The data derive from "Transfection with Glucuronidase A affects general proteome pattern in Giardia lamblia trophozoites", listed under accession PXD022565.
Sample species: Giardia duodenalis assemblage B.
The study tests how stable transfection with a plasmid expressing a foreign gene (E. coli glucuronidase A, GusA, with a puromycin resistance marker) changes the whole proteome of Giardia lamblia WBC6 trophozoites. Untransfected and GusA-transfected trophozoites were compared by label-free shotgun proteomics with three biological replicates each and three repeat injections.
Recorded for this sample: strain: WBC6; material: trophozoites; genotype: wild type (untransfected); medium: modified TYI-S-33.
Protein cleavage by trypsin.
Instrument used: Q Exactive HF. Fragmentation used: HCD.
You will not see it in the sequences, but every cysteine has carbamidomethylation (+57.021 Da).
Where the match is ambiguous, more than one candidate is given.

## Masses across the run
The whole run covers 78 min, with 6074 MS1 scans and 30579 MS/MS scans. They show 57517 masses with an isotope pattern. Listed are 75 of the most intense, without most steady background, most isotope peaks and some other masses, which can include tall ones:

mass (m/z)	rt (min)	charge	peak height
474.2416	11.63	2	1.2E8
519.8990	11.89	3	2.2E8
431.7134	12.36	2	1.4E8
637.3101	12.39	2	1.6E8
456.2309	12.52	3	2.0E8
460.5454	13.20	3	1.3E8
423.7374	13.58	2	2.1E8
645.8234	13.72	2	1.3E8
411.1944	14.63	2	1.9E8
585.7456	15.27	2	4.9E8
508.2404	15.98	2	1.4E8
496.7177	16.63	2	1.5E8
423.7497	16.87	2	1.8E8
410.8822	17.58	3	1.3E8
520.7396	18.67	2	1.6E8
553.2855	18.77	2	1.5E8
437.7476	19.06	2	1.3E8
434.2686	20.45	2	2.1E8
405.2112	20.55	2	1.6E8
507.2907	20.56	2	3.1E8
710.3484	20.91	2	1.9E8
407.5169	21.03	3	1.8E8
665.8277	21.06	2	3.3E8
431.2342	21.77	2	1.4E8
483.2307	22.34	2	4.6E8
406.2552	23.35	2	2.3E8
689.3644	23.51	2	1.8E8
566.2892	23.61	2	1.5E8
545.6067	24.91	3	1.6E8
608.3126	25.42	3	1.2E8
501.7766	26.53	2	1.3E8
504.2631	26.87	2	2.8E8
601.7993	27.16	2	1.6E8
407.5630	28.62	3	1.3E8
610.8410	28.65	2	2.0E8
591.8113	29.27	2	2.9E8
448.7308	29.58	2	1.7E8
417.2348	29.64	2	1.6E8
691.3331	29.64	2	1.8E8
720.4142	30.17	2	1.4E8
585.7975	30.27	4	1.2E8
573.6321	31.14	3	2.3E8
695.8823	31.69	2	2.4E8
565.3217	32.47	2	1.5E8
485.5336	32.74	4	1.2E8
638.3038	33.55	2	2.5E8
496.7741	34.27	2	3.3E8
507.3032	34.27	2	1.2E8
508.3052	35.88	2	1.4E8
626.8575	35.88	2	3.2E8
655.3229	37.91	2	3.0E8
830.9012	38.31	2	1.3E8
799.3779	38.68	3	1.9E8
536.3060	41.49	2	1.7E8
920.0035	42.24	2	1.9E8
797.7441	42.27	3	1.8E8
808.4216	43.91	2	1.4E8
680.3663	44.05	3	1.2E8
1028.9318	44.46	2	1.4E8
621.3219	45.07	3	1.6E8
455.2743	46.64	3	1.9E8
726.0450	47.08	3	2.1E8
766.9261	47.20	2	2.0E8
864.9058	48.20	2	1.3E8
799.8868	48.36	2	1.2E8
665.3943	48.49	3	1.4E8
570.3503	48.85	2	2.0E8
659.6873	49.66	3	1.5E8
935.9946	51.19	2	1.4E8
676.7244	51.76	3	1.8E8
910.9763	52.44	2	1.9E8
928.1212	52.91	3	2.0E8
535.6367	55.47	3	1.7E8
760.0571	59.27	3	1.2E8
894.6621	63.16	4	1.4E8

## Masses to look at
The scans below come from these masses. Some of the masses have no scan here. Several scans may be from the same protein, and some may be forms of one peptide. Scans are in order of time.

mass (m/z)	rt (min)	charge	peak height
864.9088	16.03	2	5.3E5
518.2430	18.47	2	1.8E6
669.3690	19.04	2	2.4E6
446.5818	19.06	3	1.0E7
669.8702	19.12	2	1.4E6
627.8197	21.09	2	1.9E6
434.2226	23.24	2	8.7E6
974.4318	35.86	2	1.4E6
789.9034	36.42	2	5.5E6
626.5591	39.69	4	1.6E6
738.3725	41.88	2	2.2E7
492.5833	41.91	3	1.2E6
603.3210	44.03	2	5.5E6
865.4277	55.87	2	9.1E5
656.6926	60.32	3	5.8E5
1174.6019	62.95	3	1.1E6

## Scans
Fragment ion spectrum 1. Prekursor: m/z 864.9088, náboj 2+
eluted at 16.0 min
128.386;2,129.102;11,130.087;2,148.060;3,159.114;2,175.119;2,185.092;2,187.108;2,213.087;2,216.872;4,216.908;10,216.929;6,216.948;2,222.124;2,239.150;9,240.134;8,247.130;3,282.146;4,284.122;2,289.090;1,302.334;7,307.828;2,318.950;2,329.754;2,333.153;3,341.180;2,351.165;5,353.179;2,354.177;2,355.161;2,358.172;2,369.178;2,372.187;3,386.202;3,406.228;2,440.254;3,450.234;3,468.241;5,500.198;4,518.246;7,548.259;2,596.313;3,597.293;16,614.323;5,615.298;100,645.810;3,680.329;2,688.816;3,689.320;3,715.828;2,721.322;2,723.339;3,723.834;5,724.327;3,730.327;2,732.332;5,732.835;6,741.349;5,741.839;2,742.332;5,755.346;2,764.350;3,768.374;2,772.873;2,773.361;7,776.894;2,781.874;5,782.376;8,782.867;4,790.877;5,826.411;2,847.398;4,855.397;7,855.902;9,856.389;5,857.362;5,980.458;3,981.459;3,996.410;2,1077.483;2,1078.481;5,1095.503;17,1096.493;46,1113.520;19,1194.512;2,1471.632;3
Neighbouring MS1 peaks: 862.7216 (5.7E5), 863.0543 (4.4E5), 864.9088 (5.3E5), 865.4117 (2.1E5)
What each peak is: no assignments
Putative IDs: unknown

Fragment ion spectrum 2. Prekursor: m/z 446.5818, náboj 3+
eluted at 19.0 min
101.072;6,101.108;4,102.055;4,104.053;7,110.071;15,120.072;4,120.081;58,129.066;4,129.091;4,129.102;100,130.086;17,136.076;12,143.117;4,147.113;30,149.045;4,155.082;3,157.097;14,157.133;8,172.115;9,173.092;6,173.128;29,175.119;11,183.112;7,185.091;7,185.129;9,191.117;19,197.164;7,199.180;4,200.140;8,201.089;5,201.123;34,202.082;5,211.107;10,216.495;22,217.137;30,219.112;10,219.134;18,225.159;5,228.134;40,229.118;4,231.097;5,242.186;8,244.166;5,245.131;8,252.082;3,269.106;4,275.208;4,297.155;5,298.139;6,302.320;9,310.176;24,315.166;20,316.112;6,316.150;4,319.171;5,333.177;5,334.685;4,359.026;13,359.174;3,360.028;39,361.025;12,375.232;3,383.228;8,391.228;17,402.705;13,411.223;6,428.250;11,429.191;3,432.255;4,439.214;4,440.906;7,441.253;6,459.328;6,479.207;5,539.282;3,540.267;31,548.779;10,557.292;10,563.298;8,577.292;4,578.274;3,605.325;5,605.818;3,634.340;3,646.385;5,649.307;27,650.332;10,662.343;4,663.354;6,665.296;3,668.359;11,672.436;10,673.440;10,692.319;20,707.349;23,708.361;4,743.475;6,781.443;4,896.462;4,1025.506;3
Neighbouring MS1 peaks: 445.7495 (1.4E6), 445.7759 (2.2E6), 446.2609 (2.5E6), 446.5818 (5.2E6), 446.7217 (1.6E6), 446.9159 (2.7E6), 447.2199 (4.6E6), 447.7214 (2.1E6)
What each peak is:
  101.108 a1
  102.055 immonium E
  129.102 y1-18
  130.086 y1-17
  136.076 immonium Y
  147.113 y1
  211.107 y3-18(2+)
  225.159 b2-17
  242.186 b2
  310.176 y2
  316.112 internal-AED
  334.685 y5(2+)
  391.228 y6(2+)
  439.214 y3
  440.906 parent-17(3+)
  441.253 b8-18(2+)
  539.282 b5-18
  540.267 y4
  548.779 y9(2+)
  557.292 b5
  605.325 y10(2+)
  668.359 y5
  781.443 y6
  896.462 y7
  1025.506 y8
Putative IDs: {"KLAEDLKTEYK": "confident"}
Apparently also in the isolation window: SPGSMLGSR/2 at m/z 446.22, with y1 175.119, b2 185.091, y3 319.171, y4 432.255, y5 563.298, y6 650.332, y7 707.349

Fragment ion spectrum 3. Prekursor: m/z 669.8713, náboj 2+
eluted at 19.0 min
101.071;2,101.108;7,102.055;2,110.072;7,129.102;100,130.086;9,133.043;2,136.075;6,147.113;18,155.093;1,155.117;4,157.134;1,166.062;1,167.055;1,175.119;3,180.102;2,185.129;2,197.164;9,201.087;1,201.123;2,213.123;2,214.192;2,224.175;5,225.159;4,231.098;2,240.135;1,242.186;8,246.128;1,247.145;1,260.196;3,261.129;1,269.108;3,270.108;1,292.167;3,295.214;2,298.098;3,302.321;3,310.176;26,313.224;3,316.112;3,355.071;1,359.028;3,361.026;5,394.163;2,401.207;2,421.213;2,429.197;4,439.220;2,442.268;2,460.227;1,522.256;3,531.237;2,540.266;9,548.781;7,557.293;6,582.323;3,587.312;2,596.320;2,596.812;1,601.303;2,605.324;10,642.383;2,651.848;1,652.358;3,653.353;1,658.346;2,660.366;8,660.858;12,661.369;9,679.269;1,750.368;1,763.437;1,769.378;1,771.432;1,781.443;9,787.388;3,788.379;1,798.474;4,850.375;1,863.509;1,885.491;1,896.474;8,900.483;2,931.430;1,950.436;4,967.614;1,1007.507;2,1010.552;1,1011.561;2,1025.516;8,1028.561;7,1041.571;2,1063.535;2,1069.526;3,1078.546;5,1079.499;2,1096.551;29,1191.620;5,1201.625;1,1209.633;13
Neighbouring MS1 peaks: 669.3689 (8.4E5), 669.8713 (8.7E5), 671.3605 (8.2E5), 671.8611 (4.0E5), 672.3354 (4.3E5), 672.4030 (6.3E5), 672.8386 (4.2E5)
What each peak is:
  101.108 a1
  102.055 immonium E
  129.102 y1-18
  130.086 y1-17
  136.075 immonium Y
  147.113 y1
  157.134 internal-LA-28
  185.129 internal-LA
  201.087 internal-AE
  214.192 a2
  224.175 b2-18
  225.159 b2-17
  231.098 internal-TE
  242.186 b2
  292.167 y2-18
  295.214 b3-18
  310.176 y2
  313.224 b3
  316.112 internal-AED
  394.163 internal-TEY
  421.213 y3-18
  429.197 internal-LAED
  439.220 y3
  442.268 b4
  522.256 y4-18
  540.266 y4
  548.781 y9(2+)
  557.293 b5
  587.312 b10-18(2+)
  596.320 b10(2+)
  596.812 y10-17(2+)
  605.324 y10(2+)
  652.358 b6-18
  653.353 b6-17
  660.366 parent-18(2+)
  660.858 parent-17(2+)
  763.437 y6-18
  781.443 y6
  798.474 b7
  896.474 y7
  1007.507 y8-18
  1010.552 b9-18
  1011.561 b9-18 iso1
  1025.516 y8
  1028.561 b9
  1078.546 y9-18
  1096.551 y9
  1191.620 b10
  1209.633 y10
Putative IDs: {"KLAEDLKTEYK isolated at M+1": "confident"}

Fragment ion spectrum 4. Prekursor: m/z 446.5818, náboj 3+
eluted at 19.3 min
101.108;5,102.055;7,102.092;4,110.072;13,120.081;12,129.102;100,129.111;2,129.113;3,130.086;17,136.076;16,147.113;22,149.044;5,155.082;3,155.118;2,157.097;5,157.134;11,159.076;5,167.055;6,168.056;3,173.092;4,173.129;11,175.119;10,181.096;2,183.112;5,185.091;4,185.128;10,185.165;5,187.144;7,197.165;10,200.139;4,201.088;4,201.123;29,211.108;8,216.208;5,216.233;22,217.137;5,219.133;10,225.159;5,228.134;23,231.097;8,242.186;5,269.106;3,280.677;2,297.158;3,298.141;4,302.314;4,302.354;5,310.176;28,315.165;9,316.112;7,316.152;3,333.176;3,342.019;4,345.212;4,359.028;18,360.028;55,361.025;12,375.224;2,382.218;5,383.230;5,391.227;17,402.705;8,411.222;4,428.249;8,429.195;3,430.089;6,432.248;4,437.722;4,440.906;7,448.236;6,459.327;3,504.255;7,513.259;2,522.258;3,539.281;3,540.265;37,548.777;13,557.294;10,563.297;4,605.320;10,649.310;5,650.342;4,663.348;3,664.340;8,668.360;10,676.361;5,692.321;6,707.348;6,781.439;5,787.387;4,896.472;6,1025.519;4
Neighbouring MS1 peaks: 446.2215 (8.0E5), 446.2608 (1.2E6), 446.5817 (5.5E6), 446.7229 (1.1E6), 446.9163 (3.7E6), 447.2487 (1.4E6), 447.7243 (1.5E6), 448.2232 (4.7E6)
Same precursor as scan 2 and at about the same time. Recurring here: that scan's y4, y5, y6, y6(2+), y7, y8, y9(2+) and y10(2+).
What each peak is:
  101.108 a1
  102.055 immonium E
  129.102 y1-18
  130.086 y1-17
  136.076 immonium Y
  147.113 y1
  211.108 y3-18(2+)
  225.159 b2-17
  242.186 b2
  310.176 y2
  316.112 internal-AED
  382.218 y6-18(2+)
  391.227 y6(2+)
  429.195 internal-LAED
  440.906 parent-17(3+)
  504.255 y8-18(2+)
  513.259 y8(2+)
  522.258 y4-18
  539.281 b5-18
  540.265 y4
  548.777 y9(2+)
  557.294 b5
  605.320 y10(2+)
  650.342 y5-18
  668.360 y5
  781.439 y6
  896.472 y7
  1025.519 y8
Putative IDs: {"KLAEDLKTEYK": "confident"}

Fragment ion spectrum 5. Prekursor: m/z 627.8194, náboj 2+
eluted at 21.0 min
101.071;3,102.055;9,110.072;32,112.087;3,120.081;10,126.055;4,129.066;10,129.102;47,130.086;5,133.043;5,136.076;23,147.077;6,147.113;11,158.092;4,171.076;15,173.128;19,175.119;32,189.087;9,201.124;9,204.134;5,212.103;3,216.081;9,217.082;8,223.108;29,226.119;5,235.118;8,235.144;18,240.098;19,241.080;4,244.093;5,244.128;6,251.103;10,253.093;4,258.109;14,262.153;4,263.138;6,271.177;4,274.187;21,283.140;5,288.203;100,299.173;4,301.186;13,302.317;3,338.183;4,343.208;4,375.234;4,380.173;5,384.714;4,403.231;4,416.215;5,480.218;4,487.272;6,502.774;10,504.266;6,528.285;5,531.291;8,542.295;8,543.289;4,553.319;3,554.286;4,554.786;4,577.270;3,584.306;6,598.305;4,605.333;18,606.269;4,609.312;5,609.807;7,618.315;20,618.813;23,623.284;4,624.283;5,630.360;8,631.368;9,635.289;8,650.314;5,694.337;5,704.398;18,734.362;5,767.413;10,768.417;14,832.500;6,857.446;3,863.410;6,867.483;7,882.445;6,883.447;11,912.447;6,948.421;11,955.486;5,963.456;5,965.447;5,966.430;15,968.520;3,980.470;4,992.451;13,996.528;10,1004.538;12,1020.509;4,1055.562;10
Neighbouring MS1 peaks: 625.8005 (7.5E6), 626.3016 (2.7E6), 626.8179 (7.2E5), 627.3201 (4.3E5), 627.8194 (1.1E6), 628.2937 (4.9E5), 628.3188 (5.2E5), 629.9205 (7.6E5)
What each peak is:
  102.055 immonium E
  112.087 immonium R-17
  136.076 immonium Y
  158.092 y1-17
  175.119 y1
  223.108 a2
  251.103 b2
  262.153 y2
  375.234 y3
  502.774 y9(2+)
  584.306 y10(2+)
  605.333 y5
  618.813 parent-18(2+)
  650.314 b6
  704.398 y6
  832.500 y7
  1004.538 y9
Putative IDs: {"SYGDKVTELSR": "confident"}

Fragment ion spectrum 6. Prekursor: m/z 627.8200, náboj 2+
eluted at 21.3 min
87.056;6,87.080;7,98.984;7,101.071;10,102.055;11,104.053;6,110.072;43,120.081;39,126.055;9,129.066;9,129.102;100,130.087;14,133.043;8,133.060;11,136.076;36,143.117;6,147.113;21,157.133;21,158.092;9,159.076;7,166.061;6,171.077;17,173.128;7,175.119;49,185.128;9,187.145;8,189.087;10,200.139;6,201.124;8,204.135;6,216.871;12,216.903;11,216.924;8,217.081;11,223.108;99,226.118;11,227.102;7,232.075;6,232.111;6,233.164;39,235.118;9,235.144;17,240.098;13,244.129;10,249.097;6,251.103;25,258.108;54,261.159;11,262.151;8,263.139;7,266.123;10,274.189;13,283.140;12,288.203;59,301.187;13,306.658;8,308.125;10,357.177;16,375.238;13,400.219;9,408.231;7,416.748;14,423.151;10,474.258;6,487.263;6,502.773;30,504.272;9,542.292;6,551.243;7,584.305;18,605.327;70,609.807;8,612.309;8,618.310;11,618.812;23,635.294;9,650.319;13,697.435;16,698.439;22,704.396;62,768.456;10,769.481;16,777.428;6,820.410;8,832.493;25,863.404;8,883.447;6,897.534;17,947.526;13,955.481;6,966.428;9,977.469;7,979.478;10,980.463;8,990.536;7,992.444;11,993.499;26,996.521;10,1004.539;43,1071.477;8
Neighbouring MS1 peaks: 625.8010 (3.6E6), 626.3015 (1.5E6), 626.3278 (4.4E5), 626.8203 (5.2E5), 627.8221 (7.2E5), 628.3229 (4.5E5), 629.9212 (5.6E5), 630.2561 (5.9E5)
The same precursor as scan 5 and at about the same time. The peaks in common include scan 5's y2, y3, y5, y6, y7, y9, y9(2+) and y10(2+).
What each peak is:
  102.055 immonium E
  136.076 immonium Y
  158.092 y1-17
  175.119 y1
  223.108 a2
  251.103 b2
  262.151 y2
  308.125 b3
  375.238 y3
  400.219 internal-GDKV
  408.231 y7-17(2+)
  416.748 y7(2+)
  423.151 b4
  474.258 y8(2+)
  502.773 y9(2+)
  504.272 y4
  551.243 b5
  584.305 y10(2+)
  605.327 y5
  618.812 parent-18(2+)
  650.319 b6
  704.396 y6
  832.493 y7
  947.526 y8
  993.499 b9
  1004.539 y9
Putative IDs: {"SYGDKVTELSR": "confident"}

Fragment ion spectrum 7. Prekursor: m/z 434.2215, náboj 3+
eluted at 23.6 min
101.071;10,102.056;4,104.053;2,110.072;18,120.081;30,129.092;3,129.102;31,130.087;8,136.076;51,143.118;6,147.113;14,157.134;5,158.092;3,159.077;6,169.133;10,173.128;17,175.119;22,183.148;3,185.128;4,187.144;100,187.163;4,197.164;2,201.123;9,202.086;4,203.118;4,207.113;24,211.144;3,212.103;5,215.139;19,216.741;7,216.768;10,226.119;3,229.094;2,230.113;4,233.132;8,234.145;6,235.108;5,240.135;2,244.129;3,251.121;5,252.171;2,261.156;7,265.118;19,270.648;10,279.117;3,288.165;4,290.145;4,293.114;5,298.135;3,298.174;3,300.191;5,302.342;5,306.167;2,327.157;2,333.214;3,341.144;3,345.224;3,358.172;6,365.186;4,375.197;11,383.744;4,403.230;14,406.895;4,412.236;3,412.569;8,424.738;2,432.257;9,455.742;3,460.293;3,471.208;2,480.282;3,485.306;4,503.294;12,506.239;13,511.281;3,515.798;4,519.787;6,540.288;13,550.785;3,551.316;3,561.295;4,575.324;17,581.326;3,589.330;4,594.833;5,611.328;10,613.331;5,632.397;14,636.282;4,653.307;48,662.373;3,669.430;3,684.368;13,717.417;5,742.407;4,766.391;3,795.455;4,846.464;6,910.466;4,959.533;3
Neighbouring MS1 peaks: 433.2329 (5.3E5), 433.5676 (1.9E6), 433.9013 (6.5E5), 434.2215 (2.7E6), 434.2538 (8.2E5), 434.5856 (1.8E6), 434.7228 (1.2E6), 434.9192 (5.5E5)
What each peak is:
  104.053 immonium M
  110.072 immonium H
  158.092 y1-17
  175.119 y1
  270.648 y4(2+)
  290.145 y2
  306.167 y5(2+)
  403.230 y3
  540.288 y4
  611.328 y5
Putative IDs: {"MIKDAMAHLDR": "probable"}
Apparently also in the isolation window: TLFMNNK/2 at m/z 434.22, with y1 147.113, b2 215.139, y2 261.156, y3 375.197, y4 506.239, y5 653.307, y6 766.391

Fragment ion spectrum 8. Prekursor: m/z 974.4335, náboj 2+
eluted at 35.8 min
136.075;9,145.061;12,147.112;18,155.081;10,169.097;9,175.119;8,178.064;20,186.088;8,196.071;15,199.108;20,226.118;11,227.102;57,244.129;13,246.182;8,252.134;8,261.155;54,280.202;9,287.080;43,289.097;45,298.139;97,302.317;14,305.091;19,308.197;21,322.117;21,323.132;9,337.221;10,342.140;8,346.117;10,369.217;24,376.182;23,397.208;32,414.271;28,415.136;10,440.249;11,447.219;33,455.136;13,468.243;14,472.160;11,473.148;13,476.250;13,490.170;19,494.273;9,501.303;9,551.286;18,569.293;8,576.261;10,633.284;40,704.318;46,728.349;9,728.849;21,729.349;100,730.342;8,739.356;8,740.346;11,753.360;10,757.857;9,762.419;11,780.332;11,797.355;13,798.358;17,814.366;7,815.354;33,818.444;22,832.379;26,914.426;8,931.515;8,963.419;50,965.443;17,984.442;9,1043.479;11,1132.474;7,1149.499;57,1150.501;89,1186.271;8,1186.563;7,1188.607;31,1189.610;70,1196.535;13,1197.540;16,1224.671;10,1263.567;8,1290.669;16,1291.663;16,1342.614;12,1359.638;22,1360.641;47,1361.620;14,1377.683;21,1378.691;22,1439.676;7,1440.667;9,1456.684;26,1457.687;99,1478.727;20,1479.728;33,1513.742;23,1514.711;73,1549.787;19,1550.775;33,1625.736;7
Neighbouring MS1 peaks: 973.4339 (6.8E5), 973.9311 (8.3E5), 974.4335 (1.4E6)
What each peak is:
  145.061 b2
  147.112 y1
  244.129 y2-17
  252.134 internal-GPP
  261.155 y2
  287.080 b3-18
  305.091 b3
  308.197 internal-PPI
  346.117 internal-CQG
  376.182 y3
  415.136 b4-18
  447.219 y4
  472.160 b5-18
  473.148 b5-17
  490.170 b5
  494.273 internal-PPIW
  576.261 y5
  633.284 y6
  704.318 y7
  728.849 y13(2+)
  729.349 y13(2+) iso1
  780.332 b8-17
  797.355 b8
  798.358 b8 iso1
  814.366 y8-18
  815.354 y8-17
  832.379 y8
  963.419 y9
  1132.474 y10-17
  1149.499 y10
  1150.501 y10 iso1
  1342.614 y12-17
  1359.638 y12
  1360.641 y12 iso1
  1456.684 y13
  1457.687 y13 iso1
Putative IDs: {"GSCQGPPIWMQAGEADNK isolated at M+2": "confident"}

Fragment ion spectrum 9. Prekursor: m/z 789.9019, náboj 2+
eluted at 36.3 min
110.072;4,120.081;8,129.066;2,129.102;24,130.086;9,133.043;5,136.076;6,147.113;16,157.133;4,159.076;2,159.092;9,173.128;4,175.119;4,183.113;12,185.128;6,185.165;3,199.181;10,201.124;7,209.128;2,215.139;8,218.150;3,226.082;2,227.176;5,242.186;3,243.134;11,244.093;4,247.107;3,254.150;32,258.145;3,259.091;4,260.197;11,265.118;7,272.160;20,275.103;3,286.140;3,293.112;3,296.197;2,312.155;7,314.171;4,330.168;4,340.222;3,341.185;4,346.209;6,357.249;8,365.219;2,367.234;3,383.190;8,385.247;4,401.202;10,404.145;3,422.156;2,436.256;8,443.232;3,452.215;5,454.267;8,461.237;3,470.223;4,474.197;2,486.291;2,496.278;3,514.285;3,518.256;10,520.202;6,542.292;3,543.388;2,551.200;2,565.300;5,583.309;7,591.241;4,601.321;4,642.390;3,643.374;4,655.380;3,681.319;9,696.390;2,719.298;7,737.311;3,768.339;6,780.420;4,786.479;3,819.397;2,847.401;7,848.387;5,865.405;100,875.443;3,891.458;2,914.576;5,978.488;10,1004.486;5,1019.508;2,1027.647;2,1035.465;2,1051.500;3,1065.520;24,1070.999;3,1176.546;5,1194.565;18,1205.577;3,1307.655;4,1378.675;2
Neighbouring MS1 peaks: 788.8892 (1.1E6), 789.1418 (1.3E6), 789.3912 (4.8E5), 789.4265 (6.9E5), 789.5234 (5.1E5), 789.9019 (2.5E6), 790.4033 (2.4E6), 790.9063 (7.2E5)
What each peak is:
  129.102 y1-18
  130.086 y1-17
  136.076 immonium Y
  147.113 y1
  157.133 internal-AL-28
  159.076 internal-SA
  173.128 a2
  183.113 b2-18
  185.128 internal-AL
  201.124 b2
  215.139 internal-LE-28
  243.134 internal-LE
  244.093 internal-GDA
  254.150 b3-18
  258.145 y2-17
  272.160 b3
  312.155 internal-LES-18
  314.171 internal-ALE
  330.168 internal-LES
  346.209 y3
  357.249 a4
  367.234 b4-18
  385.247 b4
  401.202 internal-SALE
  461.237 y4
  486.291 a5
  496.278 b5-18
  514.285 b5
  518.256 y5
  520.202 internal-PSYGD
  583.309 b6-18
  591.241 internal-PSYGDA
  601.321 b6
  681.319 y6
  696.390 b7-18
  847.401 y8-18
  848.387 y8-17
  865.405 y8
  978.488 y9
  1065.520 y10
  1176.546 y11-18
  1194.565 y11
  1307.655 y12
  1378.675 y13
Putative IDs: {"LSALESLPSYGDAQK": "confident"}

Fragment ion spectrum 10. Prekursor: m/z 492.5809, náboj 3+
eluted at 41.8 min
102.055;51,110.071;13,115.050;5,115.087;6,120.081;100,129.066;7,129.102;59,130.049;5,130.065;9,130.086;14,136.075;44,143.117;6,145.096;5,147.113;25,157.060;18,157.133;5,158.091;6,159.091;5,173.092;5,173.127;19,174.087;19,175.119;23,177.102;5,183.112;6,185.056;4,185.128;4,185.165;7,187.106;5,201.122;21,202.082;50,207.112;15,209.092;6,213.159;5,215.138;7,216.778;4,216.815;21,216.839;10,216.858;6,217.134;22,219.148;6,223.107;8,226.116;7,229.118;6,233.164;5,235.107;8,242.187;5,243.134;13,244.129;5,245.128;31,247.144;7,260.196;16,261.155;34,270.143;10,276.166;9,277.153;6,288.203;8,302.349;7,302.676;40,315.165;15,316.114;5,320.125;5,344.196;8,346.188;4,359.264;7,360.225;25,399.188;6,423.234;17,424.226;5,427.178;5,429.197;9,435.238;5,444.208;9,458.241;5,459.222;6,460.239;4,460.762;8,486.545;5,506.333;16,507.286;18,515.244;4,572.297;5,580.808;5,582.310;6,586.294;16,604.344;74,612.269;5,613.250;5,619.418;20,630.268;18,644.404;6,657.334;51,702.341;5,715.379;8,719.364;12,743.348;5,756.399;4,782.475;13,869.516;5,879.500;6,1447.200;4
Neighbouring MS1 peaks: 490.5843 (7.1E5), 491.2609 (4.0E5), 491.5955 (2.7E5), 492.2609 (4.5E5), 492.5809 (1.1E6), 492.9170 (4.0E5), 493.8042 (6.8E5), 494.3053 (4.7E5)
What each peak is:
  102.055 immonium E
  120.081 immonium F
  129.102 y1-18
  130.086 y1-17
  147.113 y1
  174.087 a2
  185.056 b2-17
  202.082 b2
  244.129 y2-17
  261.155 y2
  302.676 y5(2+)
  315.165 b3
  316.114 internal-EAD
  344.196 internal-PFV
  360.225 y3
  427.178 b4-17
  429.197 internal-IEAD
  444.208 b4
  458.241 internal-PFVN
  507.286 y4
  515.244 b5
  604.344 y5
  613.250 b6-17
  630.268 b6
  715.379 y6-18
  743.348 b7
Putative IDs: {"SNIEADLEPFVNK": "probable"}
Apparently also in the isolation window: NSYLFVLK/2 at m/z 492.28, with y2 260.196, y3 359.264, y4 506.333, y5 619.418, y6 782.475, y7 869.516

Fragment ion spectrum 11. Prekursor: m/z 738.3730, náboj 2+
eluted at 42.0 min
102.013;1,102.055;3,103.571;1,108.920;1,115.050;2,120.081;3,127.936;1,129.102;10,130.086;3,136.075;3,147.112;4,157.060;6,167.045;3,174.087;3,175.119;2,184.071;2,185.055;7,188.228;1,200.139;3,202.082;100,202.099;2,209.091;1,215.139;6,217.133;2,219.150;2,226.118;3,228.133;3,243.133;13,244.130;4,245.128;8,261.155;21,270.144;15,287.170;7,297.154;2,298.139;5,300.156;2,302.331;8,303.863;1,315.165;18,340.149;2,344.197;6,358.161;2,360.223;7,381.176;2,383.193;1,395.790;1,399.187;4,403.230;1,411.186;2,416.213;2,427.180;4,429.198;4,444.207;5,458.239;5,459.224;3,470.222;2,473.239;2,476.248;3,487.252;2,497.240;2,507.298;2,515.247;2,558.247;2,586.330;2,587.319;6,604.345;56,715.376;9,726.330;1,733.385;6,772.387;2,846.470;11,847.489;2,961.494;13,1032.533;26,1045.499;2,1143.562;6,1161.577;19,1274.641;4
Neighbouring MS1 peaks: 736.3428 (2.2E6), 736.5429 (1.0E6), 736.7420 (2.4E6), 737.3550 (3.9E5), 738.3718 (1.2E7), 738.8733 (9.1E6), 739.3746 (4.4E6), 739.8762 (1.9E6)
The same neutral mass as scan 10, at another charge and at about the same time. Shared peaks include that scan's b2, b3, b4, b5, y1, y2, y3 and y5.
What each peak is:
  102.055 immonium E
  120.081 immonium F
  129.102 y1-18
  130.086 y1-17
  147.112 y1
  174.087 a2
  184.071 b2-18
  185.055 b2-17
  200.139 internal-NI-28
  202.082 b2
  215.139 internal-IE-28
  217.133 internal-PF-28
  228.133 internal-NI
  243.133 internal-IE
  244.130 y2-17
  245.128 internal-PF
  261.155 y2
  287.170 a3
  297.154 b3-18
  298.139 b3-17
  300.156 internal-ADL
  315.165 b3
  340.149 internal-DLE-18
  344.197 internal-PFV
  358.161 internal-DLE
  360.223 y3
  416.213 a4
  427.180 b4-17
  429.198 internal-IEAD
  444.207 b4
  458.239 internal-PFVN
  473.239 internal-EPFV
  487.252 a5
  515.247 b5
  587.319 y5-17
  604.345 y5
  715.376 y6-18
  726.330 b7-17
  733.385 y6
  846.470 y7
  961.494 y8
  1032.533 y9
  1143.562 y10-18
  1161.577 y10
Putative IDs: {"SNIEADLEPFVNK": "confident"}

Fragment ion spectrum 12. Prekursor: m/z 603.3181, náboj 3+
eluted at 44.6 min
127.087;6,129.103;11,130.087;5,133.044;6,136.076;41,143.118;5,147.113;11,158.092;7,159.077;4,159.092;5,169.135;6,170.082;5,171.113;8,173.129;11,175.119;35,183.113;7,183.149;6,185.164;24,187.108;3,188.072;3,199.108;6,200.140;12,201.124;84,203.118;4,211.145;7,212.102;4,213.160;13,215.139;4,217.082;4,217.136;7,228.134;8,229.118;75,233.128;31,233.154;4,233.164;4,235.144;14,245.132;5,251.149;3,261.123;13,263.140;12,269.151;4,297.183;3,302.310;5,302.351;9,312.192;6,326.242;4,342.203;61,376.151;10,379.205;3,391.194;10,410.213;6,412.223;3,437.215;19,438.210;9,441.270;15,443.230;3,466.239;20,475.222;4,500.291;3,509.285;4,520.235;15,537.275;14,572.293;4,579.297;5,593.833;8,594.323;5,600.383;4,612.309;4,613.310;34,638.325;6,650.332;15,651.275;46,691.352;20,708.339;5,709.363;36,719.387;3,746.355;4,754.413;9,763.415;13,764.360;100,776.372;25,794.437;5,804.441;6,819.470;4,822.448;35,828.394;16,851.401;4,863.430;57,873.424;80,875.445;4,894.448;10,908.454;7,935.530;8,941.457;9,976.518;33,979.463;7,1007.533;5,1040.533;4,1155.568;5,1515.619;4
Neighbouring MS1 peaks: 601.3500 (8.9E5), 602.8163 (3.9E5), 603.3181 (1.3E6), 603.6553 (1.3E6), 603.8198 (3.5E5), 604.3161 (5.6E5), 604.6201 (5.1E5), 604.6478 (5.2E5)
What each peak is:
  136.076 immonium Y
  158.092 y1-17
  159.077 b2
  175.119 y1
  212.102 b3-18
  410.213 a5
  437.215 y7(2+)
  438.210 b5
  466.239 y4
  509.285 a6
  537.275 b6
  613.310 y5
  638.325 b7
  691.352 b8-18
  709.363 b8
  754.413 y13(2+)
  776.372 y6
  804.441 b9-18
  822.448 b9
  873.424 y7
  935.530 b10
Putative IDs: {"ASAAHVTAIIPYFGYAR": "probable"}
Apparently also in the isolation window: TPLMLAAEFGR/2 at m/z 603.32, with b2 199.108, b3 312.192, b4 443.230, y7 763.415, y8 894.448, y9 1007.533

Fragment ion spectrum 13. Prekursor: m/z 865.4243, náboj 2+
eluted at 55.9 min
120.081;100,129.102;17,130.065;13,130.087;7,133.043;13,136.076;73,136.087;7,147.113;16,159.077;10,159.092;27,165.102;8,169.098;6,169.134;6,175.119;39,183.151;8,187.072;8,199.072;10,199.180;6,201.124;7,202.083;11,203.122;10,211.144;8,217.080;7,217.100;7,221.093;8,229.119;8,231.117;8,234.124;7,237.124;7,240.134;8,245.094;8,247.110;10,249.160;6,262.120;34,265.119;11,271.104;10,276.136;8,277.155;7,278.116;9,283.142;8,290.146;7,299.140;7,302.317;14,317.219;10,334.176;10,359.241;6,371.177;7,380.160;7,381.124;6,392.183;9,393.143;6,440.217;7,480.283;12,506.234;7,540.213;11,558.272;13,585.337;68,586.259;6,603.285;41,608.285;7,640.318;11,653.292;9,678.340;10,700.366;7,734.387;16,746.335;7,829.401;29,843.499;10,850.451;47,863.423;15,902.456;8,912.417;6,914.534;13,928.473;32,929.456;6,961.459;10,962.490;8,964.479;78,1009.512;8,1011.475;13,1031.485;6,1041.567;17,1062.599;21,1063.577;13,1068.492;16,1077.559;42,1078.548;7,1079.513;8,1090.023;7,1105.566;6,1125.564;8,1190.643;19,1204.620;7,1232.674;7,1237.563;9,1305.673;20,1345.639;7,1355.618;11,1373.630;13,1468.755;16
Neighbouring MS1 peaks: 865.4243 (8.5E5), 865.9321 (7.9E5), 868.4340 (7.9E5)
What each peak is:
  120.081 immonium F
  136.076 immonium Y
  175.119 y1
  234.124 a2
  245.094 b2-17
  262.120 b2
  290.146 y2
  392.183 internal-YDL
  393.143 internal-NYD
  540.213 b4
  585.337 y5-18
  653.292 b5
  734.387 y6
  863.423 y7
  964.479 y8
  1077.559 y9
  1190.643 y10
  1305.673 y11
  1468.755 y12
Putative IDs: {"FNYDLITEMSLIDR": "confident"}

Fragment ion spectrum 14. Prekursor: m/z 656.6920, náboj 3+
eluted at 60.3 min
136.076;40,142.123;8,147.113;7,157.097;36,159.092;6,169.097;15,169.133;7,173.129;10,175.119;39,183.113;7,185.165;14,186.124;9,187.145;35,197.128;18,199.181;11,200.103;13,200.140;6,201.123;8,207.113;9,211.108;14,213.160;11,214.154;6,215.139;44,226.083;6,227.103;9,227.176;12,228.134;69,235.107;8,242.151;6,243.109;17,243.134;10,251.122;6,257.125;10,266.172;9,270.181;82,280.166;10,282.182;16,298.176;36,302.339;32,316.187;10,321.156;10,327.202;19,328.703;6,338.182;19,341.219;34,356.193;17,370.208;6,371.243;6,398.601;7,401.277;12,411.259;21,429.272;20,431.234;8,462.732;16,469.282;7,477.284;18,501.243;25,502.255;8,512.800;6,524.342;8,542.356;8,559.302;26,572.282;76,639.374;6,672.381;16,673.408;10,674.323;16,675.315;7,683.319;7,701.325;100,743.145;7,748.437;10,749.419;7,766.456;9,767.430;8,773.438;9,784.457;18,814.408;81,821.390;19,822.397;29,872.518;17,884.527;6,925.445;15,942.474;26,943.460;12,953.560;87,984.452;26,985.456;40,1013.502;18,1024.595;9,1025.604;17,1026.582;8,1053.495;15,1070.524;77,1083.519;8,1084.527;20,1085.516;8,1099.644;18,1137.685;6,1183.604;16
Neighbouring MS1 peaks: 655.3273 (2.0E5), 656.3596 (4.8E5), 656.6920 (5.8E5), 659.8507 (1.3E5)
What each peak is:
  136.076 immonium Y
  175.119 y1
  187.145 a2
  197.128 b2-18
  199.181 internal-IL-28
  200.103 internal-AQ
  200.140 internal-LN-28
  207.113 internal-AY-28
  214.154 internal-QL-28
  215.139 b2
  227.176 internal-IL
  228.134 internal-LN
  235.107 internal-AY
  242.151 internal-QL
  243.109 internal-NQ
  243.134 internal-LE
  251.122 y3(2+)
  257.125 internal-GAQ
  298.176 b3-18
  316.187 b3
  321.156 y2-17
  338.182 y2
  341.219 internal-ILN
  356.193 internal-LNQ
  370.208 internal-QLGA
  401.277 a4
  411.259 b4-18
  429.272 b4
  462.732 y7-18(2+)
  501.243 y3
  524.342 b5-18
  542.356 b5
  572.282 y4
  639.374 b6-17
  683.319 y5-18
  701.325 y5
  766.456 b7-18
  767.430 b7-17
  784.457 b7
  814.408 y6
  925.445 y7-17
  942.474 y7
  1013.502 y8
  1025.604 b10
  1053.495 y9-17
  1070.524 y9
  1183.604 y10
Putative IDs: {"ITTILNQLGAQLEAYYR isolated at M+1": "confident"}

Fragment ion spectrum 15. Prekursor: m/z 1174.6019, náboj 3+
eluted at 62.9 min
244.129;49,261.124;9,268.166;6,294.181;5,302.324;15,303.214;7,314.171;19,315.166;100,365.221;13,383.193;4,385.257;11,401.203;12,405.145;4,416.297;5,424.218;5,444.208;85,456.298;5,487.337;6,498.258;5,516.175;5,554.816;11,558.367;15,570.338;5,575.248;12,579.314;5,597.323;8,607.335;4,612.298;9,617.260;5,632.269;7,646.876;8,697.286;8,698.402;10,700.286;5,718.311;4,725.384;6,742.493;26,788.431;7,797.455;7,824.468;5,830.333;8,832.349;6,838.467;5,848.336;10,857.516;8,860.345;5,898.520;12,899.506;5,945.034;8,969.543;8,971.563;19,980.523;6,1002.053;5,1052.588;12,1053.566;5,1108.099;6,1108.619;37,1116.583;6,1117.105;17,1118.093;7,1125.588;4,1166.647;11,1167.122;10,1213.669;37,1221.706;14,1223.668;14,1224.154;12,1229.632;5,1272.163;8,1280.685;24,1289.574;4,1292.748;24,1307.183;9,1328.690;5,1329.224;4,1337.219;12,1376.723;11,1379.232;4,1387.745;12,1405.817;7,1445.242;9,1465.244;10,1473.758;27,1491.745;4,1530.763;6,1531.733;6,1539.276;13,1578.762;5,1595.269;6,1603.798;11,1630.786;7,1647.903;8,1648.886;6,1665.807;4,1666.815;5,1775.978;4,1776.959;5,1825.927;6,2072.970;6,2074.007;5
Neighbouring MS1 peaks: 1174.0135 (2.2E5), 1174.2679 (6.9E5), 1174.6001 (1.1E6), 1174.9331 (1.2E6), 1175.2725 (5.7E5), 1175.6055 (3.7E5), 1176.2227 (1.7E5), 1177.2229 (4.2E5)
What each peak is:
  303.214 y2
  416.297 y3
  444.208 internal-DTLN
  487.337 y4
  554.816 y10(2+)
  558.367 y5
  646.876 y12(2+)
  742.493 y7
  824.468 y15(2+)
  857.516 y8
  945.034 y17(2+)
  971.563 y9
  1002.053 y18(2+)
  1052.588 y19(2+)
  1108.099 y20-18(2+)
  1108.619 y10
  1117.105 y20(2+)
  1166.647 y21(2+)
  1221.706 y11
  1223.668 y22(2+)
  1272.163 y23-17(2+)
  1280.685 y23(2+)
  1292.748 y12
  1328.690 y24-17(2+)
  1337.219 y24(2+)
  1379.232 y25-17(2+)
  1387.745 y25(2+)
  1405.817 y13
  1445.242 y26(2+)
  1465.244 y27-17(2+)
  1473.758 y27(2+)
  1647.903 y15
  1775.978 y16
Putative IDs: {"SLVEM(ox)GDTLNNVETNLQNQIAIHNDAIAALRK": "confident"}

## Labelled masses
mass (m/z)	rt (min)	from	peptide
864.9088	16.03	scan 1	unassigned
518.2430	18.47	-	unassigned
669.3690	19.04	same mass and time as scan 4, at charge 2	KLAEDLKTEYK
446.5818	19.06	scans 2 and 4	KLAEDLKTEYK
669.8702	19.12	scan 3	KLAEDLKTEYK isolated at M+1
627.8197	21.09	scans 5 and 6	SYGDKVTELSR
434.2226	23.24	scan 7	MIKDAMAHLDR
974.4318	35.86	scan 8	GSCQGPPIWMQAGEADNK isolated at M+2
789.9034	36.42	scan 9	LSALESLPSYGDAQK
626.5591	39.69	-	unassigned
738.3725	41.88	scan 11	SNIEADLEPFVNK
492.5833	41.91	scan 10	SNIEADLEPFVNK
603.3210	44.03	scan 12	ASAAHVTAIIPYFGYAR
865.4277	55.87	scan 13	FNYDLITEMSLIDR
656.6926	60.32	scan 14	ITTILNQLGAQLEAYYR isolated at M+1
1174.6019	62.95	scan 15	SLVEM(ox)GDTLNNVETNLQNQIAIHNDAIAALRK